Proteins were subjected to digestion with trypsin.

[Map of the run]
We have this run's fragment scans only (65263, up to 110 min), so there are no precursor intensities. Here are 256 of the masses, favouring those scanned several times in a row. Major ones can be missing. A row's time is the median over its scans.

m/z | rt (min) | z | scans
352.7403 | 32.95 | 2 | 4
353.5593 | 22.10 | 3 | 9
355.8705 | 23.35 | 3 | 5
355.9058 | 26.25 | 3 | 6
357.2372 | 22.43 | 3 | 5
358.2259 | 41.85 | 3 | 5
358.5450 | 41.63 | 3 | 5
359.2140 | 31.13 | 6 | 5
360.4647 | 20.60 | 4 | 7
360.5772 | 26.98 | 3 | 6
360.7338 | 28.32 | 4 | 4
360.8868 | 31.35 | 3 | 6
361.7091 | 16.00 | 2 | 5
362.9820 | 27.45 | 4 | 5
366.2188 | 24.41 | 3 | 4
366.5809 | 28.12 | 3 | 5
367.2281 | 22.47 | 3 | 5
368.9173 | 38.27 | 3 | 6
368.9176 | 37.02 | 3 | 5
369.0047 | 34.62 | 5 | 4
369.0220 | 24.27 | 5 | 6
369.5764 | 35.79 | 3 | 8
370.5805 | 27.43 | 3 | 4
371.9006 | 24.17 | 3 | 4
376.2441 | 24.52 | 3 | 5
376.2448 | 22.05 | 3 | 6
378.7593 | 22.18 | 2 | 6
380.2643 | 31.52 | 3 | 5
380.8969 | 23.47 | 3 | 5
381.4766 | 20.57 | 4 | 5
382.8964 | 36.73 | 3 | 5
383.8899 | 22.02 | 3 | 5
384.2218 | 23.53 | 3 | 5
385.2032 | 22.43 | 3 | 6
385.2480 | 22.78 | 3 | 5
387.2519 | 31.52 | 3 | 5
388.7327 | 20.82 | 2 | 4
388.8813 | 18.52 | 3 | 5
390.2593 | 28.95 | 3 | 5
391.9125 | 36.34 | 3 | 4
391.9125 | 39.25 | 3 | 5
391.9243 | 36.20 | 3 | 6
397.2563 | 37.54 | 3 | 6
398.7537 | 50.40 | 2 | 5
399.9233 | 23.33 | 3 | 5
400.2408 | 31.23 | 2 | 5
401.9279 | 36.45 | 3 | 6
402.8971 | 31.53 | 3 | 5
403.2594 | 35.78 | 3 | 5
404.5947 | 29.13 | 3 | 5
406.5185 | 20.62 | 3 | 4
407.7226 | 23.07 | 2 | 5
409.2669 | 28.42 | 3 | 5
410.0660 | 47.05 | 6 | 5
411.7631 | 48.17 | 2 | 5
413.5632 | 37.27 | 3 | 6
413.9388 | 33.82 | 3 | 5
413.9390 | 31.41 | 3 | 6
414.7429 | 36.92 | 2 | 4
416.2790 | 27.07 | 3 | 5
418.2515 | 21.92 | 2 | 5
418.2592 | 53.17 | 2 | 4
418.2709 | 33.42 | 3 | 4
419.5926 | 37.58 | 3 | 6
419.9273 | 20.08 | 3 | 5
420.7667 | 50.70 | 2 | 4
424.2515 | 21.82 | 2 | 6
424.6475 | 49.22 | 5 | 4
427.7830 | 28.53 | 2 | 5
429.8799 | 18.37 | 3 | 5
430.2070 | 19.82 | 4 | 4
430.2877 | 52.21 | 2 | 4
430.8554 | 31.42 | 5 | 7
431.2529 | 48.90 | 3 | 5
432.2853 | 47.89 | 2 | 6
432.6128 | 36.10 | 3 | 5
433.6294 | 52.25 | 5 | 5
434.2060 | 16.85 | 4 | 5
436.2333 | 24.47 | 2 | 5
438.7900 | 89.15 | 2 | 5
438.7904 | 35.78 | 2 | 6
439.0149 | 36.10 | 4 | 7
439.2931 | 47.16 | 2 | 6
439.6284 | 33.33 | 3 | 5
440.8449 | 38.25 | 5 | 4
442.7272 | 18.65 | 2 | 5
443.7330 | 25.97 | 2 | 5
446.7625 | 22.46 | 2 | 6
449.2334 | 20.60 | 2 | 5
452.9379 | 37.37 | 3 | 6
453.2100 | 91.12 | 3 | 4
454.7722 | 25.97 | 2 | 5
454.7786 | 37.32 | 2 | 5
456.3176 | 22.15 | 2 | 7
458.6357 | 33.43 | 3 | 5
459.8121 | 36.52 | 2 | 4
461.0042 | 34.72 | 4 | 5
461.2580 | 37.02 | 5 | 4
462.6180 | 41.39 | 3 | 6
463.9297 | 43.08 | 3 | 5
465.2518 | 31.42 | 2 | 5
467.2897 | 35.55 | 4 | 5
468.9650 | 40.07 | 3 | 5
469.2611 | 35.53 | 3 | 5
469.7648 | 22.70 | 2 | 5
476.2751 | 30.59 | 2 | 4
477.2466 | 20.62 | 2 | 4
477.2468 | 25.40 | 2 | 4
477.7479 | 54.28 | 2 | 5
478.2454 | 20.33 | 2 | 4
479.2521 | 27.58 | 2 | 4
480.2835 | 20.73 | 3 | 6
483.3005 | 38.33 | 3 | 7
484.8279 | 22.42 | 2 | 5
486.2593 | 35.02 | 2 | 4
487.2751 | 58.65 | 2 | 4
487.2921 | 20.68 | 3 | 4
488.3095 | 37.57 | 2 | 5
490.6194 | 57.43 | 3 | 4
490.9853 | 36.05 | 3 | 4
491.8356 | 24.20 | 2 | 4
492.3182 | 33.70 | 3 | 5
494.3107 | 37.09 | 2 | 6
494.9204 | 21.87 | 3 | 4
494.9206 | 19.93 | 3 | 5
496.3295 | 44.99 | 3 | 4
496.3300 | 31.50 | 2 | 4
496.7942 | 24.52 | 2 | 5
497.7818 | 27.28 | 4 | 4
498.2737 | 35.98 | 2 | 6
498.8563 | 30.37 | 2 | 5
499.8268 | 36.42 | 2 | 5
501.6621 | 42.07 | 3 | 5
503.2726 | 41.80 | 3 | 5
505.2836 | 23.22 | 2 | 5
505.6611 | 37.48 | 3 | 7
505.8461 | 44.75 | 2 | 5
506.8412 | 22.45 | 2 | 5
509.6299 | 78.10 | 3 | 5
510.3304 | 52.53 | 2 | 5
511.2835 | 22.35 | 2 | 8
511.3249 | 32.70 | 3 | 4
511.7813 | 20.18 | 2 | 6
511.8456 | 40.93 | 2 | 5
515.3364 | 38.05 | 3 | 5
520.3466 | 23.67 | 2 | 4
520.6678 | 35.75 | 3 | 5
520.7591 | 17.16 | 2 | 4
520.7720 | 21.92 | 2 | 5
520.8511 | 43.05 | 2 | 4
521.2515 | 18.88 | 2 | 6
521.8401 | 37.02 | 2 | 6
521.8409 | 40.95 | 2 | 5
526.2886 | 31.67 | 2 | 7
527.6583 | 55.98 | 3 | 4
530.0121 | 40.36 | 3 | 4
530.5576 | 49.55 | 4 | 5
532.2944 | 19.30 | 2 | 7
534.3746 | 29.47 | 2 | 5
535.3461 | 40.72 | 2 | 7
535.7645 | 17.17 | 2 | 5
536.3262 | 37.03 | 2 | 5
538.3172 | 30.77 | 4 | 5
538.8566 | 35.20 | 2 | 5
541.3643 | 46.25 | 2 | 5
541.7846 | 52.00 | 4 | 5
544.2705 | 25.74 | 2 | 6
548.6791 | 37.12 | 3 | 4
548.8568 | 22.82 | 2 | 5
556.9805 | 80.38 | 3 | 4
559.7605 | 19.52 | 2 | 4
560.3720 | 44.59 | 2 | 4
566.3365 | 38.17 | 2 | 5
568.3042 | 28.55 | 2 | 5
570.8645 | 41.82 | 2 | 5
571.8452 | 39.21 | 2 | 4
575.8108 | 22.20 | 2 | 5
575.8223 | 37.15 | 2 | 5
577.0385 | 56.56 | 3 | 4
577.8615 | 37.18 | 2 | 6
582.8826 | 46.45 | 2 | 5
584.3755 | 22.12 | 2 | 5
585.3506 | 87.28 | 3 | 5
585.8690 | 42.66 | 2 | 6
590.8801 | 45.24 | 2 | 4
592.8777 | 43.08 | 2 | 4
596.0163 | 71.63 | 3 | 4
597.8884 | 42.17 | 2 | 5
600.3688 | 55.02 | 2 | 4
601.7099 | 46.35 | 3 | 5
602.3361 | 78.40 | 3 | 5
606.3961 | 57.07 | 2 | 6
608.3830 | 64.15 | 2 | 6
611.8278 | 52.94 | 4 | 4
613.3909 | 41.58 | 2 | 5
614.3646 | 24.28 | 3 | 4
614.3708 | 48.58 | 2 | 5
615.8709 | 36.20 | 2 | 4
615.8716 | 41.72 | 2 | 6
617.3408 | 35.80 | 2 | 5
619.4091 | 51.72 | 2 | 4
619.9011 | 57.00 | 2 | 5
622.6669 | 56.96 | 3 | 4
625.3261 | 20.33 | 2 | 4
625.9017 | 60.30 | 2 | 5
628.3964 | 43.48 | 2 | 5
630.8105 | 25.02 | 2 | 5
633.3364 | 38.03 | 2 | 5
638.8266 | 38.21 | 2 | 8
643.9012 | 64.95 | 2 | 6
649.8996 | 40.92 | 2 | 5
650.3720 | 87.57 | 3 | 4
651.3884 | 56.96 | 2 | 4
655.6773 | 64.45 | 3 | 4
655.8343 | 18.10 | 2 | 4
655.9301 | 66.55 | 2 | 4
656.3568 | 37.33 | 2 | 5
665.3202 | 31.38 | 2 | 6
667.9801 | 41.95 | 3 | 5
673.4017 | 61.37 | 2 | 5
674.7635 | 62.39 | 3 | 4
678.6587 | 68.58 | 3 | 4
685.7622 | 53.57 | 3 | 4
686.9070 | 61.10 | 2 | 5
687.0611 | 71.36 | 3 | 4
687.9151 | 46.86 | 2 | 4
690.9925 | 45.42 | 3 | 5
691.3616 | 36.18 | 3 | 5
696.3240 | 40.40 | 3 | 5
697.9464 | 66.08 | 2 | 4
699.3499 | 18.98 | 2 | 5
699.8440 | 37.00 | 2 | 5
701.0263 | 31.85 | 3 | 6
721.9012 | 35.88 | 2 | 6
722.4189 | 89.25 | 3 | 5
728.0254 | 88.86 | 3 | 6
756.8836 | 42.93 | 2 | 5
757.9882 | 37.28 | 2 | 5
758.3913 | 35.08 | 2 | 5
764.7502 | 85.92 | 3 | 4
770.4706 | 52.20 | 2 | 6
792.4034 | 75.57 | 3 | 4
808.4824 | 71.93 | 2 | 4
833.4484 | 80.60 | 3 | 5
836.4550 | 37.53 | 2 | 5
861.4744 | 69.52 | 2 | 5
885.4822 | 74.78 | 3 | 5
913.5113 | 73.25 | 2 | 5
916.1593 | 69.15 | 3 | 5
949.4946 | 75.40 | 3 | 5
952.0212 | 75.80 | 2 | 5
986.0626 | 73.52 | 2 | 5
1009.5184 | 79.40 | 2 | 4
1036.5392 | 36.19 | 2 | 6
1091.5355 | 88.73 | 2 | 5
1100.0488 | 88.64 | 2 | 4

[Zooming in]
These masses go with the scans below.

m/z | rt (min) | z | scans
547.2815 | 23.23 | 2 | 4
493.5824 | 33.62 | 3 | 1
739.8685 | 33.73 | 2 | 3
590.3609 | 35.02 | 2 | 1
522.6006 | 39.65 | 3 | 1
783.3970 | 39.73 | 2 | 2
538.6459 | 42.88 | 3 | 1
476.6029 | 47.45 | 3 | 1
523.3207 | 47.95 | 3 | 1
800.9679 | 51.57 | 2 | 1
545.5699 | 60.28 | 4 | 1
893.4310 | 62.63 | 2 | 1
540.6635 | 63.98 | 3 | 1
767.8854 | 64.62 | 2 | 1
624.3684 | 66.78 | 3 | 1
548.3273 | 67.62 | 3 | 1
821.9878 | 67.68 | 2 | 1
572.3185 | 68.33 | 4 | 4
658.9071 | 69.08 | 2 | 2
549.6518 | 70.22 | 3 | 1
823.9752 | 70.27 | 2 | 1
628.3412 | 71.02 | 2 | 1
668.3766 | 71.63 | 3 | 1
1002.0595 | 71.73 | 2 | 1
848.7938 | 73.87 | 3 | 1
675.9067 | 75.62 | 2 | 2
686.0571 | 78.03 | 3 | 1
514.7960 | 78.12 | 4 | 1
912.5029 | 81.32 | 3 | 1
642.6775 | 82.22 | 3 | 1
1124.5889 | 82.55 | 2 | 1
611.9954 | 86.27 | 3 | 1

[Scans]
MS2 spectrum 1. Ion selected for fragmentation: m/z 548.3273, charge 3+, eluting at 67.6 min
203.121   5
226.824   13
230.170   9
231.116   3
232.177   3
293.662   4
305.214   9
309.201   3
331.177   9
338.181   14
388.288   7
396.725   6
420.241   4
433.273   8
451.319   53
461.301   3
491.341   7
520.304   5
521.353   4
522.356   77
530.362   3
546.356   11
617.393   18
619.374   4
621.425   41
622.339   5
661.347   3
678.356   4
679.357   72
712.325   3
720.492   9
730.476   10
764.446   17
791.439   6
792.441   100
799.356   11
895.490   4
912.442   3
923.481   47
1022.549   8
Marked peaks:
y1 +K[TMTpro]: 451.319
y2 +A: 522.356
y3 +V: 621.425
y4 +V: 720.492
b1 +[TMTpro]-D: 420.241
b3 +TT: 622.339
b4 +G: 679.357
b5 +L: 792.441
b6 +M: 923.481
b7 +V: 1022.549
b4-18: 661.347
a5: 764.446
a6: 895.490
int(MV-28): 203.121
int(MV): 231.116
whole tag: 305.214
Likeliest peptide: [TMTpro]-DTTGLMVVAK[TMTpro] - 99%

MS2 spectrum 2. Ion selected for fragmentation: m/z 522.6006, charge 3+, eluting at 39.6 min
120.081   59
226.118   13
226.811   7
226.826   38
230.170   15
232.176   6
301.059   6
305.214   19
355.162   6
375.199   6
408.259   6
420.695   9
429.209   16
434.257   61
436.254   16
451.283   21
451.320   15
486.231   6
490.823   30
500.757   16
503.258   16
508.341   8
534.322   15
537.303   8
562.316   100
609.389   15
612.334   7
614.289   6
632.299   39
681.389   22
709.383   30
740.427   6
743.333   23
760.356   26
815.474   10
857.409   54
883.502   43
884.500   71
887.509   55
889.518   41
Marked peaks:
y3 +AER: 375.199
y4 +Q: 503.258
y5 +E: 632.299
y6 +Q: 760.356
y7 +P: 857.409
y7(2+): 429.209
b1 +[TMTpro]-E: 434.257
b2 +Q: 562.316
b3 +F: 709.383
y4-17: 486.231
y5-18: 614.289
y6-17: 743.333
y7-17(2+): 420.695
a2: 534.322
a3: 681.389
int(PQ): 226.118
int(PQE): 355.162
imm(F): 120.081
whole tag: 305.214
Likeliest peptide: [TMTpro]-EQFPQEQAER - 99%

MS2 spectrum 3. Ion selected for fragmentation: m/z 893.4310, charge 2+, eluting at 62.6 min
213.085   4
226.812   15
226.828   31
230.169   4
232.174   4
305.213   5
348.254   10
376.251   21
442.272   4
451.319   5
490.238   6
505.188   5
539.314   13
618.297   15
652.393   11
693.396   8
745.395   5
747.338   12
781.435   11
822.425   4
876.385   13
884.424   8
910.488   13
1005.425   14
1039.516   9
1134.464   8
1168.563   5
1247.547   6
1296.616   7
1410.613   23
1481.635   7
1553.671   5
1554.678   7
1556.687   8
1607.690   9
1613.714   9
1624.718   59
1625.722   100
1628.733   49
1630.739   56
Marked peaks:
y3 +WER: 490.238
y4 +Q: 618.297
y5 +E: 747.338
y6 +E: 876.385
y7 +E: 1005.425
y8 +E: 1134.464
y9 +L: 1247.547
y10 +Y: 1410.613
b1 +[TMTpro]-A: 376.251
b2 +Y: 539.314
b3 +L: 652.393
b4 +E: 781.435
b5 +E: 910.488
b6 +E: 1039.516
b7 +E: 1168.563
b8 +Q: 1296.616
a1: 348.254
p-18(2+): 884.424
whole tag: 305.213
Likeliest peptide: [TMTpro]-AYLEEEEQWER - 99%

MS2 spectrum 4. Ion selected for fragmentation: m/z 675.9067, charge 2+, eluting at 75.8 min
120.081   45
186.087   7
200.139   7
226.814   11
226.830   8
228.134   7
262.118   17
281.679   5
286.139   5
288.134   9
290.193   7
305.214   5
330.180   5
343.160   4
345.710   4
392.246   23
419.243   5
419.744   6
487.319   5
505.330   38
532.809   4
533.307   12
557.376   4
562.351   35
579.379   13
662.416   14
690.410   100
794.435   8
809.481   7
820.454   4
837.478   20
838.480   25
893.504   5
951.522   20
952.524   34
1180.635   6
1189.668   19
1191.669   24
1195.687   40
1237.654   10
Marked peaks:
y5: 557.376
b4: 794.435
b5 +V: 893.504
imm(F): 120.081
whole tag: 305.214
Likeliest peptide: [TMTpro]-FNVEVVAIR - 90%

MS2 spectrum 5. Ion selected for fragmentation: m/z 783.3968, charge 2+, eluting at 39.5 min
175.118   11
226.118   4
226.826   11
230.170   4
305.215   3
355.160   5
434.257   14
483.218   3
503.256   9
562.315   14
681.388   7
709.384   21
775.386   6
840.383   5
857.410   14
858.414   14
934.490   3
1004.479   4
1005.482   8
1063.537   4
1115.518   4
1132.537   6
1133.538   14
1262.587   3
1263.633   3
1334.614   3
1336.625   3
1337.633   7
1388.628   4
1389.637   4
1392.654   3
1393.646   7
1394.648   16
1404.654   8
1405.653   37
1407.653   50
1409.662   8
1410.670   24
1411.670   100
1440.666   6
The same neutral mass as scan 2, in a different charge state and at about the same time. Shared peaks include that scan's b1, b2, b3, y4 and y7.
Marked peaks:
y1 +R: 175.118
y4 +QAE: 503.256
y7 +PQE: 857.410
y8 +F: 1004.479
y9 +Q: 1132.537
b1 +[TMTpro]-E: 434.257
b2 +Q: 562.315
b3 +F: 709.384
b5 +PQ: 934.490
b6 +E: 1063.537
y7-17: 840.383
y9-17: 1115.518
a3: 681.388
int(PQE): 355.160
int(PQEQ): 483.218
whole tag: 305.215
y7 isotope: 858.414
Likeliest peptide: [TMTpro]-EQFPQEQAER - 99%

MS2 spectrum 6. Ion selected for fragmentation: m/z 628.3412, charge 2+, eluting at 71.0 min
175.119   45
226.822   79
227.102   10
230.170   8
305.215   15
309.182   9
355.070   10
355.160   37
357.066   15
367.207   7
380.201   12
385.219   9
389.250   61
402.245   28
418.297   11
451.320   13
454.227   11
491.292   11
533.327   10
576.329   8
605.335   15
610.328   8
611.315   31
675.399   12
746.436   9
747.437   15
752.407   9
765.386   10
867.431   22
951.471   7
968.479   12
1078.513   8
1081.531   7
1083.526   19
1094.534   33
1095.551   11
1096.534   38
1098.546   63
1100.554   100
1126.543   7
Marked peaks:
y1 +R: 175.119
y3 +TI: 389.250
y6 +NFD: 765.386
b1 +[TMTpro]-W: 491.292
b2 +N: 605.335
b3 +F: 752.407
b4 +D: 867.431
b5 +T: 968.479
whole tag: 305.215
Likeliest peptide: [TMTpro]-WNFDTIR - 99%

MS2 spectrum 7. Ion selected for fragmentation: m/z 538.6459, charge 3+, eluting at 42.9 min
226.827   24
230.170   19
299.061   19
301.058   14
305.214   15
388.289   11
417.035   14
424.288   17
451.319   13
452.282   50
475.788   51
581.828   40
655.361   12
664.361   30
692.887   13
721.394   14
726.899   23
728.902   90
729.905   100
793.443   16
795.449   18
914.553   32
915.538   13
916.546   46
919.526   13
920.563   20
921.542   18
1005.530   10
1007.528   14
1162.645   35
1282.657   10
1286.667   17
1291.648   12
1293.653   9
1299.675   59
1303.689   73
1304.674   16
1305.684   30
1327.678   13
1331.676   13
Marked peaks:
y5(2+): 475.788
y7 +PD: 1162.645
y7(2+): 581.828
b1 +[TMTpro]-F: 452.282
b3 +PD: 664.361
a1: 424.288
whole tag: 305.214
Likeliest peptide: [TMTpro]-FPDNTQK[TMTpro]R - 90%

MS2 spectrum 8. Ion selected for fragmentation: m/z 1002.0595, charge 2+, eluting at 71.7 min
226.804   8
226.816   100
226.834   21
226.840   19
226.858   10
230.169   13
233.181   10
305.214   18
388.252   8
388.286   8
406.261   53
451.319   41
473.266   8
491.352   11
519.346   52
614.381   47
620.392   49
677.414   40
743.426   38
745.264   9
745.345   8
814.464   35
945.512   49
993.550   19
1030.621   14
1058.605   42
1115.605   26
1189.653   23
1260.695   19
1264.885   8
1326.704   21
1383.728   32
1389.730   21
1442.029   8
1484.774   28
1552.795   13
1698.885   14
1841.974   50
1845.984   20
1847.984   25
Marked peaks:
y1 +K[TMTpro]: 451.319
y2 +Y: 614.381
y3 +E: 743.426
y4 +A: 814.464
y5 +M: 945.512
y7 +GL: 1115.605
y9 +PN: 1326.704
y10 +G: 1383.728
y11 +T: 1484.774
b1 +[TMTpro]-T: 406.261
b2 +I: 519.346
b3 +T: 620.392
b4 +G: 677.414
b8: 1058.605
b9 +M: 1189.653
b10 +A: 1260.695
b11 +E: 1389.730
b12 +Y: 1552.795
a2: 491.352
a8: 1030.621
p-17(2+): 993.550
whole tag: 305.214
Likeliest peptide: [TMTpro]-TITGPNGLMAEYK[TMTpro] - 99%

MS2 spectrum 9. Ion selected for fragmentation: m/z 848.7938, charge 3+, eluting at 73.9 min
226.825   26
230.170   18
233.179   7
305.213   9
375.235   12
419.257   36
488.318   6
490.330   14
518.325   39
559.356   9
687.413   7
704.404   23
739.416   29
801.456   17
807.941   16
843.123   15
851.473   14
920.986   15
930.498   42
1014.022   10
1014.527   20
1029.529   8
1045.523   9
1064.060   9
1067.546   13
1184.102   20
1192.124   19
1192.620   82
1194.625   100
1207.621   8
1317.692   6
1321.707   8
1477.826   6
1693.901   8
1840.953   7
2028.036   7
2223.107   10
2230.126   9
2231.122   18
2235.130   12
Marked peaks:
y3 +SLR: 375.235
y4 +L: 488.318
y5 +A: 559.356
y6 +Q: 687.413
y7 +N: 801.456
y8 +E: 930.498
y9 +D: 1045.523
y10 +K[TMTpro]: 1477.826
y10(2+): 739.416
y12 +TD: 1693.901
y13 +F: 1840.953
y13(2+): 920.986
y14(2+) +W: 1014.022
b1 +[TMTpro]-N: 419.257
b2 +V: 518.325
b3 +W: 704.404
b4 +F: 851.473
b6 +TD: 1067.546
b8(2+) +K[TMTpro]D: 807.941
a2: 490.330
p-17(3+): 843.123
whole tag: 305.213
y14(2+) isotope: 1014.527
Likeliest peptide: [TMTpro]-NVWFTDK[TMTpro]DENQALSLR - 99%

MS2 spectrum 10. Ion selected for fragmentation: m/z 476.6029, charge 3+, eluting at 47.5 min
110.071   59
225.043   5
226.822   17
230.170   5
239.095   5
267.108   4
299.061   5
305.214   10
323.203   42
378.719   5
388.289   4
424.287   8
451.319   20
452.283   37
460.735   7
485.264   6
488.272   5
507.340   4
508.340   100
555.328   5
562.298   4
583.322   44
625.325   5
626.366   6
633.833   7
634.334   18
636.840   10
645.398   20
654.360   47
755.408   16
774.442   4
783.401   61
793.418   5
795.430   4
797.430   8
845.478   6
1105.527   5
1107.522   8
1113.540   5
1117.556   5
Marked peaks:
y1 +K[TMTpro]: 451.319
y2 +G: 508.340
y3 +H: 645.398
y3(2+): 323.203
y4 +E: 774.442
y5 +A: 845.478
b1 +[TMTpro]-F: 452.283
b2 +M: 583.322
b3 +A: 654.360
b4 +E: 783.401
b5(2+) +H: 460.735
y4-18(2+): 378.719
a1: 424.287
a2: 555.328
a3: 626.366
a4: 755.408
int(EH): 267.108
imm(H): 110.071
whole tag: 305.214
Likeliest peptide: [TMTpro]-FMAEHGK[TMTpro] - 99%

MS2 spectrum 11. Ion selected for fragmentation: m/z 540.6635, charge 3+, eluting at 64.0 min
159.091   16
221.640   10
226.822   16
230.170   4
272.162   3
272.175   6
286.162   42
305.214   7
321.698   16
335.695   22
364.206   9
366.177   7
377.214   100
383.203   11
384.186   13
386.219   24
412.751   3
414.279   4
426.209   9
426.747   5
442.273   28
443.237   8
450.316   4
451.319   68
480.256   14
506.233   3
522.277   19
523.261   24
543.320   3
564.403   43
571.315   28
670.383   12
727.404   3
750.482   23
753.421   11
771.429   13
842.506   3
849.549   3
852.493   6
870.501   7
Marked peaks:
y1 +K[TMTpro]: 451.319
y2 +I: 564.403
y3 +W: 750.482
y4 +V: 849.549
b1 +[TMTpro]-H: 442.273
b1(2+): 221.640
b2 +E: 571.315
b2(2+): 286.162
b3 +V: 670.383
b3(2+): 335.695
b4 +T: 771.429
b4(2+): 386.219
b5 +V: 870.501
b4-18: 753.421
b4-18(2+): 377.214
b5-18: 852.493
b5-18(2+): 426.747
a1: 414.279
a2: 543.320
a5: 842.506
imm(W): 159.091
whole tag: 305.214
Likeliest peptide: [TMTpro]-HEVTVWIK[TMTpro] - 99%

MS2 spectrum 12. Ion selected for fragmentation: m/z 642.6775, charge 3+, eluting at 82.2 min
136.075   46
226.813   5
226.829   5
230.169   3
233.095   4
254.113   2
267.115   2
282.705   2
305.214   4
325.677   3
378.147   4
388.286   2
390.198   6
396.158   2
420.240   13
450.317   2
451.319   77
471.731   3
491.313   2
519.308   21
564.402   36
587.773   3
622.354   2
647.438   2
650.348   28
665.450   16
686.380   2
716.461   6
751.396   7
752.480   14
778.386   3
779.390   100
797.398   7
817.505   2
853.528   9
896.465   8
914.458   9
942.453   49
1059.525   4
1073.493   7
Marked peaks:
y1 +K[TMTpro]: 451.319
y2 +I: 564.402
y2(2+): 282.705
y3 +T: 665.450
y4 +S: 752.480
y5 +T: 853.528
b1 +[TMTpro]-D: 420.240
b2 +V: 519.308
b3 +M: 650.348
b4 +E: 779.390
b5 +Y: 942.453
b6 +M: 1073.493
y3-18: 647.438
a2: 491.313
a3: 622.354
a4: 751.396
a5: 914.458
int(MT): 233.095
int(YMT-18): 378.147
int(YMT): 396.158
imm(Y): 136.075
whole tag: 305.214
Likeliest peptide: [TMTpro]-DVMEYMTSTIK[TMTpro] - 99%

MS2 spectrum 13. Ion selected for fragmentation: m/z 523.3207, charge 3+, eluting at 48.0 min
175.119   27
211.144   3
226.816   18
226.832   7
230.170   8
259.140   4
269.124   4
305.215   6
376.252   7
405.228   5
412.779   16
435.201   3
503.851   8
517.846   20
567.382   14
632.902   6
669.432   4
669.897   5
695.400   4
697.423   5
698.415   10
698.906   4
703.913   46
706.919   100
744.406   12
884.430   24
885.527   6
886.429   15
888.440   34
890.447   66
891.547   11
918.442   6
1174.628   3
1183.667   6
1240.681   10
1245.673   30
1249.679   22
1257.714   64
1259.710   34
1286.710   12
Marked peaks:
y1 +R: 175.119
y3 +ME: 435.201
y6 +PIV: 744.406
b2(2+) +[TMTpro]-SK[TMTpro]: 412.779
b4(2+) +PI: 517.846
b5(2+) +V: 567.382
b6(2+) +M: 632.902
b7(2+) +E: 697.423
whole tag: 305.215
Likeliest peptide: [TMTpro]-SK[TMTpro]PIVMER - 90%

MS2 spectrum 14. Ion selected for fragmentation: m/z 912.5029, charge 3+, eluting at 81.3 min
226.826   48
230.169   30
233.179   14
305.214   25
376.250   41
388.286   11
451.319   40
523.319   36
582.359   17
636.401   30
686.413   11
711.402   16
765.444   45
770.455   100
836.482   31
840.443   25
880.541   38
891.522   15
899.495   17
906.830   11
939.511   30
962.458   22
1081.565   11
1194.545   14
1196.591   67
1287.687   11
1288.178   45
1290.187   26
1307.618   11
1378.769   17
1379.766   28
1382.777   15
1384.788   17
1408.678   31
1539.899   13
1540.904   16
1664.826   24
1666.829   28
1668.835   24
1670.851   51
Marked peaks:
y1 +K[TMTpro]: 451.319
y2 +M: 582.359
y3 +E: 711.402
y4 +E: 840.443
y5 +V: 939.511
y6(2+) +K[TMTpro]: 686.413
y8 +PA: 1539.899
y8(2+): 770.455
b1 +[TMTpro]-A: 376.250
b2 +F: 523.319
b3 +L: 636.401
b4 +E: 765.444
b5 +A: 836.482
b7 +MN: 1081.565
b8 +D: 1196.591
p-17(3+): 906.830
whole tag: 305.214
y8 isotope: 1540.904
Likeliest peptide: [TMTpro]-AFLEAMNDPAK[TMTpro]VEEMK[TMTpro] - 99%

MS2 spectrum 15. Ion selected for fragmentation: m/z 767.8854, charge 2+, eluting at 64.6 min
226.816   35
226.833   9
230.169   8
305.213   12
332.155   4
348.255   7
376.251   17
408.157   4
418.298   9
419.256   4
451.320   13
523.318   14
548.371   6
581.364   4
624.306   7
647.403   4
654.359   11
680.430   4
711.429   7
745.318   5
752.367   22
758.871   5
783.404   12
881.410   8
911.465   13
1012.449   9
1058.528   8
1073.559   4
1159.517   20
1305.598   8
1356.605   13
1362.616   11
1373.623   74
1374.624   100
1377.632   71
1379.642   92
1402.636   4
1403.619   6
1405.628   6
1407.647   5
Marked peaks:
y5: 624.306
y6 +Q: 752.367
y7 +E: 881.410
y8 +M: 1012.449
y9 +F: 1159.517
b1 +[TMTpro]-A: 376.251
b2 +F: 523.318
b3 +M: 654.359
b4 +E: 783.404
b5 +Q: 911.465
b6 +F: 1058.528
y3-17: 332.155
a1: 348.255
int(FME): 408.157
whole tag: 305.213
Likeliest peptide: [TMTpro]-AFMEQFQSSR - 99%

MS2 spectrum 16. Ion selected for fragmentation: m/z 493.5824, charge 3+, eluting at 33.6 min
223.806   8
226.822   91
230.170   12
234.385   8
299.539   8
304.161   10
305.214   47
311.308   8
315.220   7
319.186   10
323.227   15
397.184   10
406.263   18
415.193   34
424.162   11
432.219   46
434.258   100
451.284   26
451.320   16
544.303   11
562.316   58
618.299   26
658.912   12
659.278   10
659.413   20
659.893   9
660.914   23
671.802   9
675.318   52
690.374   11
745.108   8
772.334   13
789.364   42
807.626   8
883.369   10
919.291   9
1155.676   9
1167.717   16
Marked peaks:
y2 +ER: 304.161
y3 +Q: 432.219
y4 +W: 618.299
y5 +G: 675.318
y6 +N: 789.364
b1 +[TMTpro]-E: 434.258
b2 +Q: 562.316
b3 +Q: 690.374
y3-17: 415.193
y6-17: 772.334
b2-18: 544.303
a1: 406.263
whole tag: 305.214
Likeliest peptide: [TMTpro]-EQQNGWQER - 99%

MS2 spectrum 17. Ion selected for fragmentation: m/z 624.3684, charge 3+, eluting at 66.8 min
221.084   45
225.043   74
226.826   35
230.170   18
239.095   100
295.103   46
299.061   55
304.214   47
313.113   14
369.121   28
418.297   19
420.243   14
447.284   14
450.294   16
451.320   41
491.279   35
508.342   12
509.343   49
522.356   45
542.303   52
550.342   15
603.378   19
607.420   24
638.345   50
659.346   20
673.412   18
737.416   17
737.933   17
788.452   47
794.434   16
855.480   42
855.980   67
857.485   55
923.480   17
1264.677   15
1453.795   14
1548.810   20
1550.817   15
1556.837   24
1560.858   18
Marked peaks:
y2 +K[TMTpro]R: 607.420
y2(2+): 304.214
y10: 1453.795
b1 +[TMTpro]-I: 418.297
b6: 923.480
b9 +IID: 1264.677
Likeliest peptide: [TMTpro]-IESSMAIIDK[TMTpro]R - 90%

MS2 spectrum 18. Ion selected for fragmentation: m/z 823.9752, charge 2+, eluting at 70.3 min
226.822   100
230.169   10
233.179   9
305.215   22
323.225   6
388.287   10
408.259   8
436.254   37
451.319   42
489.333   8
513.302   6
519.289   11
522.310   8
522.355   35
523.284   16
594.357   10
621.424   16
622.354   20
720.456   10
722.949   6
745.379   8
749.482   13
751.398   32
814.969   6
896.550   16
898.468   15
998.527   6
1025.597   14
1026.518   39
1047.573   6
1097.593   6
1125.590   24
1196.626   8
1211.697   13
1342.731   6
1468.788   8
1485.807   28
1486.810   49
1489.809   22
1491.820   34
Marked peaks:
y1 +K[TMTpro]: 451.319
y2 +A: 522.355
y3 +V: 621.424
y4 +Q: 749.482
y5 +F: 896.550
y6 +E: 1025.597
y6(2+): 513.302
y8 +SV: 1211.697
b1 +[TMTpro]-M: 436.254
b2 +S: 523.284
b3 +V: 622.354
b4 +E: 751.398
b5 +F: 898.468
b6 +Q: 1026.518
b7 +V: 1125.590
b8 +A: 1196.626
a1: 408.259
a3: 594.357
a6: 998.527
a7: 1097.593
p-18(2+): 814.969
whole tag: 305.215
Likeliest peptide: [TMTpro]-MSVEFQVAK[TMTpro] - 99%

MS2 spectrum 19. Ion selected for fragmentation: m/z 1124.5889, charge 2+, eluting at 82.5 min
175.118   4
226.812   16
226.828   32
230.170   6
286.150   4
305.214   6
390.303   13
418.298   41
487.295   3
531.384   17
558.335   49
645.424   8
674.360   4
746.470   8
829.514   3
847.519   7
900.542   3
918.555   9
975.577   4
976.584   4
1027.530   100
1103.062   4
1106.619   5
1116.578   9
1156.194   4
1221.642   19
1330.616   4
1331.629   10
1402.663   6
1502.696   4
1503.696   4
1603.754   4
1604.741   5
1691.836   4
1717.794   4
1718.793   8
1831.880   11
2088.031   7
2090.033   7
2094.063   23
Marked peaks:
y1 +R: 175.118
y4 +AIQ: 487.295
y5 +A: 558.335
y9: 1027.530
y12 +GMD: 1330.616
y14 +TA: 1502.696
y15 +T: 1603.754
y16 +N: 1717.794
b1 +[TMTpro]-L: 418.298
b2 +L: 531.384
b3 +N: 645.424
b4 +T: 746.470
b5 +T: 847.519
b6 +A: 918.555
b7 +G: 975.577
b8 +M: 1106.619
b9 +D: 1221.642
y2-17: 286.150
b5-18: 829.514
b6-18: 900.542
a1: 390.303
whole tag: 305.214
b7 isotope: 976.584
y14 isotope: 1503.696
Likeliest peptide: [TMTpro]-LLNTTAGMDPAWDAAIQR - 99%

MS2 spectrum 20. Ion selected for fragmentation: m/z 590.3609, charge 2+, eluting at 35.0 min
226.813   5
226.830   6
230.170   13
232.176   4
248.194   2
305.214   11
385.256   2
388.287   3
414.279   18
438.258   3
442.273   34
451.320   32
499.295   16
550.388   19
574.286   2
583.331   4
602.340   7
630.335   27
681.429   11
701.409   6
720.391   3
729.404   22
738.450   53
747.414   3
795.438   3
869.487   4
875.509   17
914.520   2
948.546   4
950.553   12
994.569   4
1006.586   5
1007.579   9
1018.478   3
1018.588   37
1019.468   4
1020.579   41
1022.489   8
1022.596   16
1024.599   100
Marked peaks:
y1 +K[TMTpro]: 451.320
y3 +VM: 681.429
b4: 499.295
b6 +VM: 729.404
a6: 701.409
whole tag: 305.214
Likeliest peptide: [Acetyl]-MVLLVMK[TMTpro] - 55% or [Acetyl]-MVLLMVK[TMTpro] - 25%

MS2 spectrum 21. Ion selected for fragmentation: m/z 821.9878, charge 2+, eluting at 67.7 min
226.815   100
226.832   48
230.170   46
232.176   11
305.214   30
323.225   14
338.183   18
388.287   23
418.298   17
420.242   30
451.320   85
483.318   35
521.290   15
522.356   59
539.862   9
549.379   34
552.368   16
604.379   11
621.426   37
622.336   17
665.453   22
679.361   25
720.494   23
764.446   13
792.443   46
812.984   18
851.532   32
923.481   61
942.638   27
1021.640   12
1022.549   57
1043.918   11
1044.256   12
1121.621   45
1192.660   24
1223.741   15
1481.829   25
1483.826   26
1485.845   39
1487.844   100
Same neutral mass as scan 1, at another charge and at about the same time. Recurring here: that scan's b4, b5, b6, b7, y1, y2, y3 and y4.
Marked peaks:
y1 +K[TMTpro]: 451.320
y2 +A: 522.356
y3 +V: 621.426
y4 +V: 720.494
y5 +M: 851.532
y7 +GL: 1021.640
y9 +TT: 1223.741
b1 +[TMTpro]-D: 420.242
b2 +T: 521.290
b3 +T: 622.336
b4 +G: 679.361
b5 +L: 792.443
b6 +M: 923.481
b7 +V: 1022.549
b8 +V: 1121.621
b9 +A: 1192.660
a5: 764.446
p-18(2+): 812.984
whole tag: 305.214
Likeliest peptide: [TMTpro]-DTTGLMVVAK[TMTpro] - 99%

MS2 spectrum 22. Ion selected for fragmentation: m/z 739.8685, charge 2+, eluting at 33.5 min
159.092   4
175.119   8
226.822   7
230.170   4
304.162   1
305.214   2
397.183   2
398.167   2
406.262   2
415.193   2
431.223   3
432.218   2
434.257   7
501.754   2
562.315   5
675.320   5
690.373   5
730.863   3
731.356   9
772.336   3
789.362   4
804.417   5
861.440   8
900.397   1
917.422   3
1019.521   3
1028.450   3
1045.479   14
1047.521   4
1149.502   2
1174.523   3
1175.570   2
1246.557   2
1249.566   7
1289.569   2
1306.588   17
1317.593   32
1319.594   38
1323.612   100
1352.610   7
Same neutral mass as scan 16, in a different charge state and at about the same time. Recurring here: that scan's b1, b2, b3, y2, y3, y5 and y6.
Marked peaks:
y1 +R: 175.119
y2 +E: 304.162
y3 +Q: 432.218
y5 +GW: 675.320
y6 +N: 789.362
y7 +Q: 917.422
y8 +Q: 1045.479
b1 +[TMTpro]-E: 434.257
b2 +Q: 562.315
b3 +Q: 690.373
b4 +N: 804.417
b5 +G: 861.440
b6 +W: 1047.521
b7 +Q: 1175.570
y3-17: 415.193
y6-17: 772.336
y7-17: 900.397
y8-17: 1028.450
a1: 406.262
a6: 1019.521
p-18(2+): 730.863
p-17(2+): 731.356
imm(W): 159.092
whole tag: 305.214
Likeliest peptide: [TMTpro]-EQQNGWQER - 99%

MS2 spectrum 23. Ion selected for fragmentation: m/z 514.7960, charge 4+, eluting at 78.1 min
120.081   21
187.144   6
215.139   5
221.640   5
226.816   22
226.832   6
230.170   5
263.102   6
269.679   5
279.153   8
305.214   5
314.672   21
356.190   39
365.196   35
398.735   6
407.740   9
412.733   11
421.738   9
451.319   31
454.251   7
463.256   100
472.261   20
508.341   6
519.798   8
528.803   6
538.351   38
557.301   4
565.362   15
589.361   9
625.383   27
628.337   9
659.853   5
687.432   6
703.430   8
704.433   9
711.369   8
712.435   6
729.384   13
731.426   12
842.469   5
Marked peaks:
y1 +K[TMTpro]: 451.319
y2 +S: 538.351
y2(2+): 269.679
y3 +S: 625.383
b1(2+) +[TMTpro]-H: 221.640
b2 +D: 557.301
b2(2+): 279.153
b3 +A: 628.337
b3(2+): 314.672
b4 +T: 729.384
b4(2+): 365.196
b5 +I: 842.469
b5(2+): 421.738
b6(2+) +T: 472.261
b7(2+) +L: 528.803
b9(2+) +FD: 659.853
b4-18: 711.369
b4-18(2+): 356.190
b5-18(2+): 412.733
b6-18(2+): 463.256
b7-18(2+): 519.798
int(TI-28): 187.144
int(TI): 215.139
int(FD): 263.102
imm(F): 120.081
whole tag: 305.214
Likeliest peptide: [TMTpro]-HDATITLFDLSSK[TMTpro] - 99%

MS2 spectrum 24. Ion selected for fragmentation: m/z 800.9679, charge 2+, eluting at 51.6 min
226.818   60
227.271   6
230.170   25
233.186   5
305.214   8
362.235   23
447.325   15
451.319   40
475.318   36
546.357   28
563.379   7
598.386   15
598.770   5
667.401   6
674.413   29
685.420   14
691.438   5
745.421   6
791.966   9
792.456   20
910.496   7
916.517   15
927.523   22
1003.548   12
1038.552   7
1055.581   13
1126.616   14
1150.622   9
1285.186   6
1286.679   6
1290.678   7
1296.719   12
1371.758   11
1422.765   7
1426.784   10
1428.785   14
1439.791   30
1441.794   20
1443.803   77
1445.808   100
Marked peaks:
y1 +K[TMTpro]: 451.319
y2 +F: 598.386
y3 +S: 685.420
y5 +QN: 927.523
y6 +Q: 1055.581
y7 +A: 1126.616
b1 +[TMTpro]-G: 362.235
b2 +I: 475.318
b3 +A: 546.357
b4 +Q: 674.413
b6 +QN: 916.517
b7 +S: 1003.548
b8 +F: 1150.622
y5-17: 910.496
y6-17: 1038.552
a2: 447.325
p-18(2+): 791.966
p-17(2+): 792.456
whole tag: 305.214
Likeliest peptide: [TMTpro]-GIAQQNSFK[TMTpro] - 99%

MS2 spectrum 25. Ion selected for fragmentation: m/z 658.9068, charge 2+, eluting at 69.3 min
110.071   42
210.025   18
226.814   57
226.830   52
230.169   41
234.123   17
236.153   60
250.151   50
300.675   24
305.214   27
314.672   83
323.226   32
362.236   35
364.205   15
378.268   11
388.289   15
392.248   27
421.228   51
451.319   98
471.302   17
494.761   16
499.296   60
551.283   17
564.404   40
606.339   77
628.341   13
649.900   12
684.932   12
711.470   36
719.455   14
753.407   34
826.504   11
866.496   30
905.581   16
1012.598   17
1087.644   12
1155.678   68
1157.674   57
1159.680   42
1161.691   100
Marked peaks: no ion series assigned
Likeliest peptide: unidentified

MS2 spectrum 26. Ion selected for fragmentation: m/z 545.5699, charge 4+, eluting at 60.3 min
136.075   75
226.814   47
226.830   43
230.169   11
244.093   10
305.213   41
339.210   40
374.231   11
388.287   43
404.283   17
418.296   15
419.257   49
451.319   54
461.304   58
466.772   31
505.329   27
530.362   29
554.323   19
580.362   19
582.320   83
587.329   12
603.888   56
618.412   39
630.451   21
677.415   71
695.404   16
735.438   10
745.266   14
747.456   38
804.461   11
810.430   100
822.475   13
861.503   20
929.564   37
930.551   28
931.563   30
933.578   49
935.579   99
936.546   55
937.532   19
Marked peaks:
y1 +K[TMTpro]: 451.319
y2 +E: 580.362
y3 +P: 677.415
y3(2+): 339.210
y5(2+) +PK[TMTpro]: 603.888
b1 +[TMTpro]-N: 419.257
b2 +Y: 582.320
b3 +L: 695.404
b4 +D: 810.430
a2: 554.323
imm(Y): 136.075
whole tag: 305.213
Likeliest peptide: [TMTpro]-NYLDYPK[TMTpro]PEK[TMTpro] - 99%

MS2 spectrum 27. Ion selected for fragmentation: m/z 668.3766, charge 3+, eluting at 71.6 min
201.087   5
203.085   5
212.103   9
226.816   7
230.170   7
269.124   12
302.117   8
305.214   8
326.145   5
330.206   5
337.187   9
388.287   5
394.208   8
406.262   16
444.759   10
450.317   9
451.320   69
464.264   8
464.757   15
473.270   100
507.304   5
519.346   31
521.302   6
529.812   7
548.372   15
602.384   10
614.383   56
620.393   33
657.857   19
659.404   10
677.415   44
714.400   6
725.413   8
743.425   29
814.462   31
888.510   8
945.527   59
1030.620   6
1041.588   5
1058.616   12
The same neutral mass as scan 8, at another charge and at about the same time. Shared peaks include scan 8's b2, b3, b4, b8, y1, y2, y3 and y4.
Marked peaks:
y1 +K[TMTpro]: 451.320
y2 +Y: 614.383
y3 +E: 743.425
y4 +A: 814.462
b1 +[TMTpro]-T: 406.262
b2 +I: 519.346
b3 +T: 620.393
b4 +G: 677.415
b6 +PN: 888.510
b7 +G: 945.527
b8 +L: 1058.616
y3-18: 725.413
b3-18: 602.384
b4-18: 659.404
b8-17: 1041.588
a8: 1030.620
int(AE): 201.087
int(MA): 203.085
int(PN): 212.103
int(GPN): 269.124
int(GPNG): 326.145
whole tag: 305.214
Likeliest peptide: [TMTpro]-TITGPNGLMAEYK[TMTpro] - 99%

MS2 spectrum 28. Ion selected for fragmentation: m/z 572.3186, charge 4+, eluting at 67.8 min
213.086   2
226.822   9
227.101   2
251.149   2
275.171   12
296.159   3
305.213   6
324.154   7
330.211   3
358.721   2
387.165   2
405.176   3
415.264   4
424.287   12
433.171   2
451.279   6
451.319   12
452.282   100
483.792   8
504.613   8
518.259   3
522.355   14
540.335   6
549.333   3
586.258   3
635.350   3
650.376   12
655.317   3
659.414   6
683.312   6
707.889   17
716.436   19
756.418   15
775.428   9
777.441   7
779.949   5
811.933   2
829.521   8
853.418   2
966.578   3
Marked peaks: no ion series assigned
Likeliest peptide: unknown

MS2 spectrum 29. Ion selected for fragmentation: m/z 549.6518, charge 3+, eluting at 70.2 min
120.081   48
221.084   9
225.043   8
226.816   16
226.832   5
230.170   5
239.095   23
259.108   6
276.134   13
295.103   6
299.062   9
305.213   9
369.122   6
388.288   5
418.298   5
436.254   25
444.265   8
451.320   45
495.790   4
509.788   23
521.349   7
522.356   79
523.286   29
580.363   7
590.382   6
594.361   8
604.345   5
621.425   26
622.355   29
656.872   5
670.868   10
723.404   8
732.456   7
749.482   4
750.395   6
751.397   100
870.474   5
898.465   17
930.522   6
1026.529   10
The same neutral mass as scan 18, in a different charge state and at about the same time. Shared peaks include scan 18's b3, b4, b5, b6, y1, y2, y3 and y4.
Marked peaks:
y1 +K[TMTpro]: 451.320
y2 +A: 522.356
y3 +V: 621.425
y4 +Q: 749.482
b1 +[TMTpro]-M: 436.254
b2 +S: 523.286
b3 +V: 622.355
b4 +E: 751.397
b5 +F: 898.465
b6 +Q: 1026.529
y4-17: 732.456
b3-18: 604.345
a3: 594.361
a4: 723.404
a5: 870.474
int(FQ): 276.134
imm(F): 120.081
whole tag: 305.213
Likeliest peptide: [TMTpro]-MSVEFQVAK[TMTpro] - 99%

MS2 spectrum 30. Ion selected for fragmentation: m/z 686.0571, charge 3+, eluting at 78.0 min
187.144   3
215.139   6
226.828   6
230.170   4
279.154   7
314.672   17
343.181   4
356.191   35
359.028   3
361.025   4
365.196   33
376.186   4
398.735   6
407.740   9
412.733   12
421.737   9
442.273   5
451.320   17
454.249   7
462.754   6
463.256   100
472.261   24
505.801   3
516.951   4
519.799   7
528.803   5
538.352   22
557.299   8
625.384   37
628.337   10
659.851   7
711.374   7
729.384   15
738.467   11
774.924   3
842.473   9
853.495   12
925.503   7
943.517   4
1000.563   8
Same neutral mass as scan 23, in a different charge state and at about the same time. The peaks in common include scan 23's b5, b5(2+), b6(2+), b7(2+), b9(2+), y1, y2 and y3.
Marked peaks:
y1 +K[TMTpro]: 451.320
y2 +S: 538.352
y3 +S: 625.384
y4 +L: 738.467
y5 +D: 853.495
y6 +F: 1000.563
b1 +[TMTpro]-H: 442.273
b2 +D: 557.299
b2(2+): 279.154
b3 +A: 628.337
b3(2+): 314.672
b4 +T: 729.384
b4(2+): 365.196
b5 +I: 842.473
b5(2+): 421.737
b6 +T: 943.517
b6(2+): 472.261
b7(2+) +L: 528.803
b9(2+) +FD: 659.851
b4-18: 711.374
b4-18(2+): 356.191
b5-18(2+): 412.733
b6-18: 925.503
b6-18(2+): 463.256
b7-18(2+): 519.799
int(TI-28): 187.144
int(TI): 215.139
int(LFD): 376.186
Likeliest peptide: [TMTpro]-HDATITLFDLSSK[TMTpro] - 99%

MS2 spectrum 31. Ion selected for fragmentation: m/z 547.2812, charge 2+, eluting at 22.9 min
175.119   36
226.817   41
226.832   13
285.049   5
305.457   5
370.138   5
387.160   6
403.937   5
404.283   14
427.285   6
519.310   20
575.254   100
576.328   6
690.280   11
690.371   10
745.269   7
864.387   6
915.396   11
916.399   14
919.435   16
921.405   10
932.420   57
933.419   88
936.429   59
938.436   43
Marked peaks:
y1 +R: 175.119
y5: 575.254
y6 +D: 690.280
b1 +[TMTpro]-V: 404.283
b2 +D: 519.310
b3 +G: 576.328
b4 +N: 690.371
b6 +ND: 919.435
y3-17: 387.160
Likeliest peptide: [TMTpro]-VDGNNDR - 99%

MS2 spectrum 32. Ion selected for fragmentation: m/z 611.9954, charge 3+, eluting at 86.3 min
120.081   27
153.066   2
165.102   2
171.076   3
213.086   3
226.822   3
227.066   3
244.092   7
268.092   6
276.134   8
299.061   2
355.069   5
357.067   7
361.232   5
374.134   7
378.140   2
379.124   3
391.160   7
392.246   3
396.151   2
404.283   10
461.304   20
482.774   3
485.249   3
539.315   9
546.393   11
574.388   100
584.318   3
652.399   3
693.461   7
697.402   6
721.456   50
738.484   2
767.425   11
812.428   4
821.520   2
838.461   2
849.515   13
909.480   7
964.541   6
Marked peaks:
y3 +FYR: 485.249
y4 +V: 584.318
y5 +L: 697.402
y6 +D: 812.428
y7 +P: 909.480
b1 +[TMTpro]-S: 392.246
b2 +F: 539.315
b3 +L: 652.399
b4 +D: 767.425
b5 +A: 838.461
imm(F): 120.081
Likeliest peptide: [TMTpro]-SFLDASPDLVFYR - 99%

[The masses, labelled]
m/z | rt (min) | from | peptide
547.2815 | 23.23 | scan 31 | [TMTpro]-VDGNNDR
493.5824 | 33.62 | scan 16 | [TMTpro]-EQQNGWQER
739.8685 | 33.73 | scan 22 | [TMTpro]-EQQNGWQER
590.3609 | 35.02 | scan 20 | [Acetyl]-MVLLVMK[TMTpro] (uncertain)
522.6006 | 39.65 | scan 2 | [TMTpro]-EQFPQEQAER
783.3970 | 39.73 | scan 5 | [TMTpro]-EQFPQEQAER
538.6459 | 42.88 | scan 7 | [TMTpro]-FPDNTQK[TMTpro]R
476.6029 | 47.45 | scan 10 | [TMTpro]-FMAEHGK[TMTpro]
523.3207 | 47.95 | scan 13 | [TMTpro]-SK[TMTpro]PIVMER
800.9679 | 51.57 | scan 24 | [TMTpro]-GIAQQNSFK[TMTpro]
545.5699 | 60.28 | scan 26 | [TMTpro]-NYLDYPK[TMTpro]PEK[TMTpro]
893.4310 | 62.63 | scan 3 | [TMTpro]-AYLEEEEQWER
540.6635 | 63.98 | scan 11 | [TMTpro]-HEVTVWIK[TMTpro]
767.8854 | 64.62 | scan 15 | [TMTpro]-AFMEQFQSSR
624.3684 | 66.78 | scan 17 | [TMTpro]-IESSMAIIDK[TMTpro]R
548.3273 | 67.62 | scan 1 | [TMTpro]-DTTGLMVVAK[TMTpro]
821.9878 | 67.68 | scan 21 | [TMTpro]-DTTGLMVVAK[TMTpro]
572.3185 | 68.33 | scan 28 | unassigned
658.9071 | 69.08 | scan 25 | unassigned
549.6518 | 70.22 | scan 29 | [TMTpro]-MSVEFQVAK[TMTpro]
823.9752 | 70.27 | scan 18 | [TMTpro]-MSVEFQVAK[TMTpro]
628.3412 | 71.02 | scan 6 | [TMTpro]-WNFDTIR
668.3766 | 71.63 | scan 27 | [TMTpro]-TITGPNGLMAEYK[TMTpro]
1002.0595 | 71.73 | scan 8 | [TMTpro]-TITGPNGLMAEYK[TMTpro]
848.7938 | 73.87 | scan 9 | [TMTpro]-NVWFTDK[TMTpro]DENQALSLR
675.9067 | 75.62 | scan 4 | [TMTpro]-FNVEVVAIR
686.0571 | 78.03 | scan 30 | [TMTpro]-HDATITLFDLSSK[TMTpro]
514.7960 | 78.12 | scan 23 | [TMTpro]-HDATITLFDLSSK[TMTpro]
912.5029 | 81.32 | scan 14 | [TMTpro]-AFLEAMNDPAK[TMTpro]VEEMK[TMTpro]
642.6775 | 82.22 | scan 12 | [TMTpro]-DVMEYMTSTIK[TMTpro]
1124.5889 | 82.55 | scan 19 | [TMTpro]-LLNTTAGMDPAWDAAIQR
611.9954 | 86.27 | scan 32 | [TMTpro]-SFLDASPDLVFYR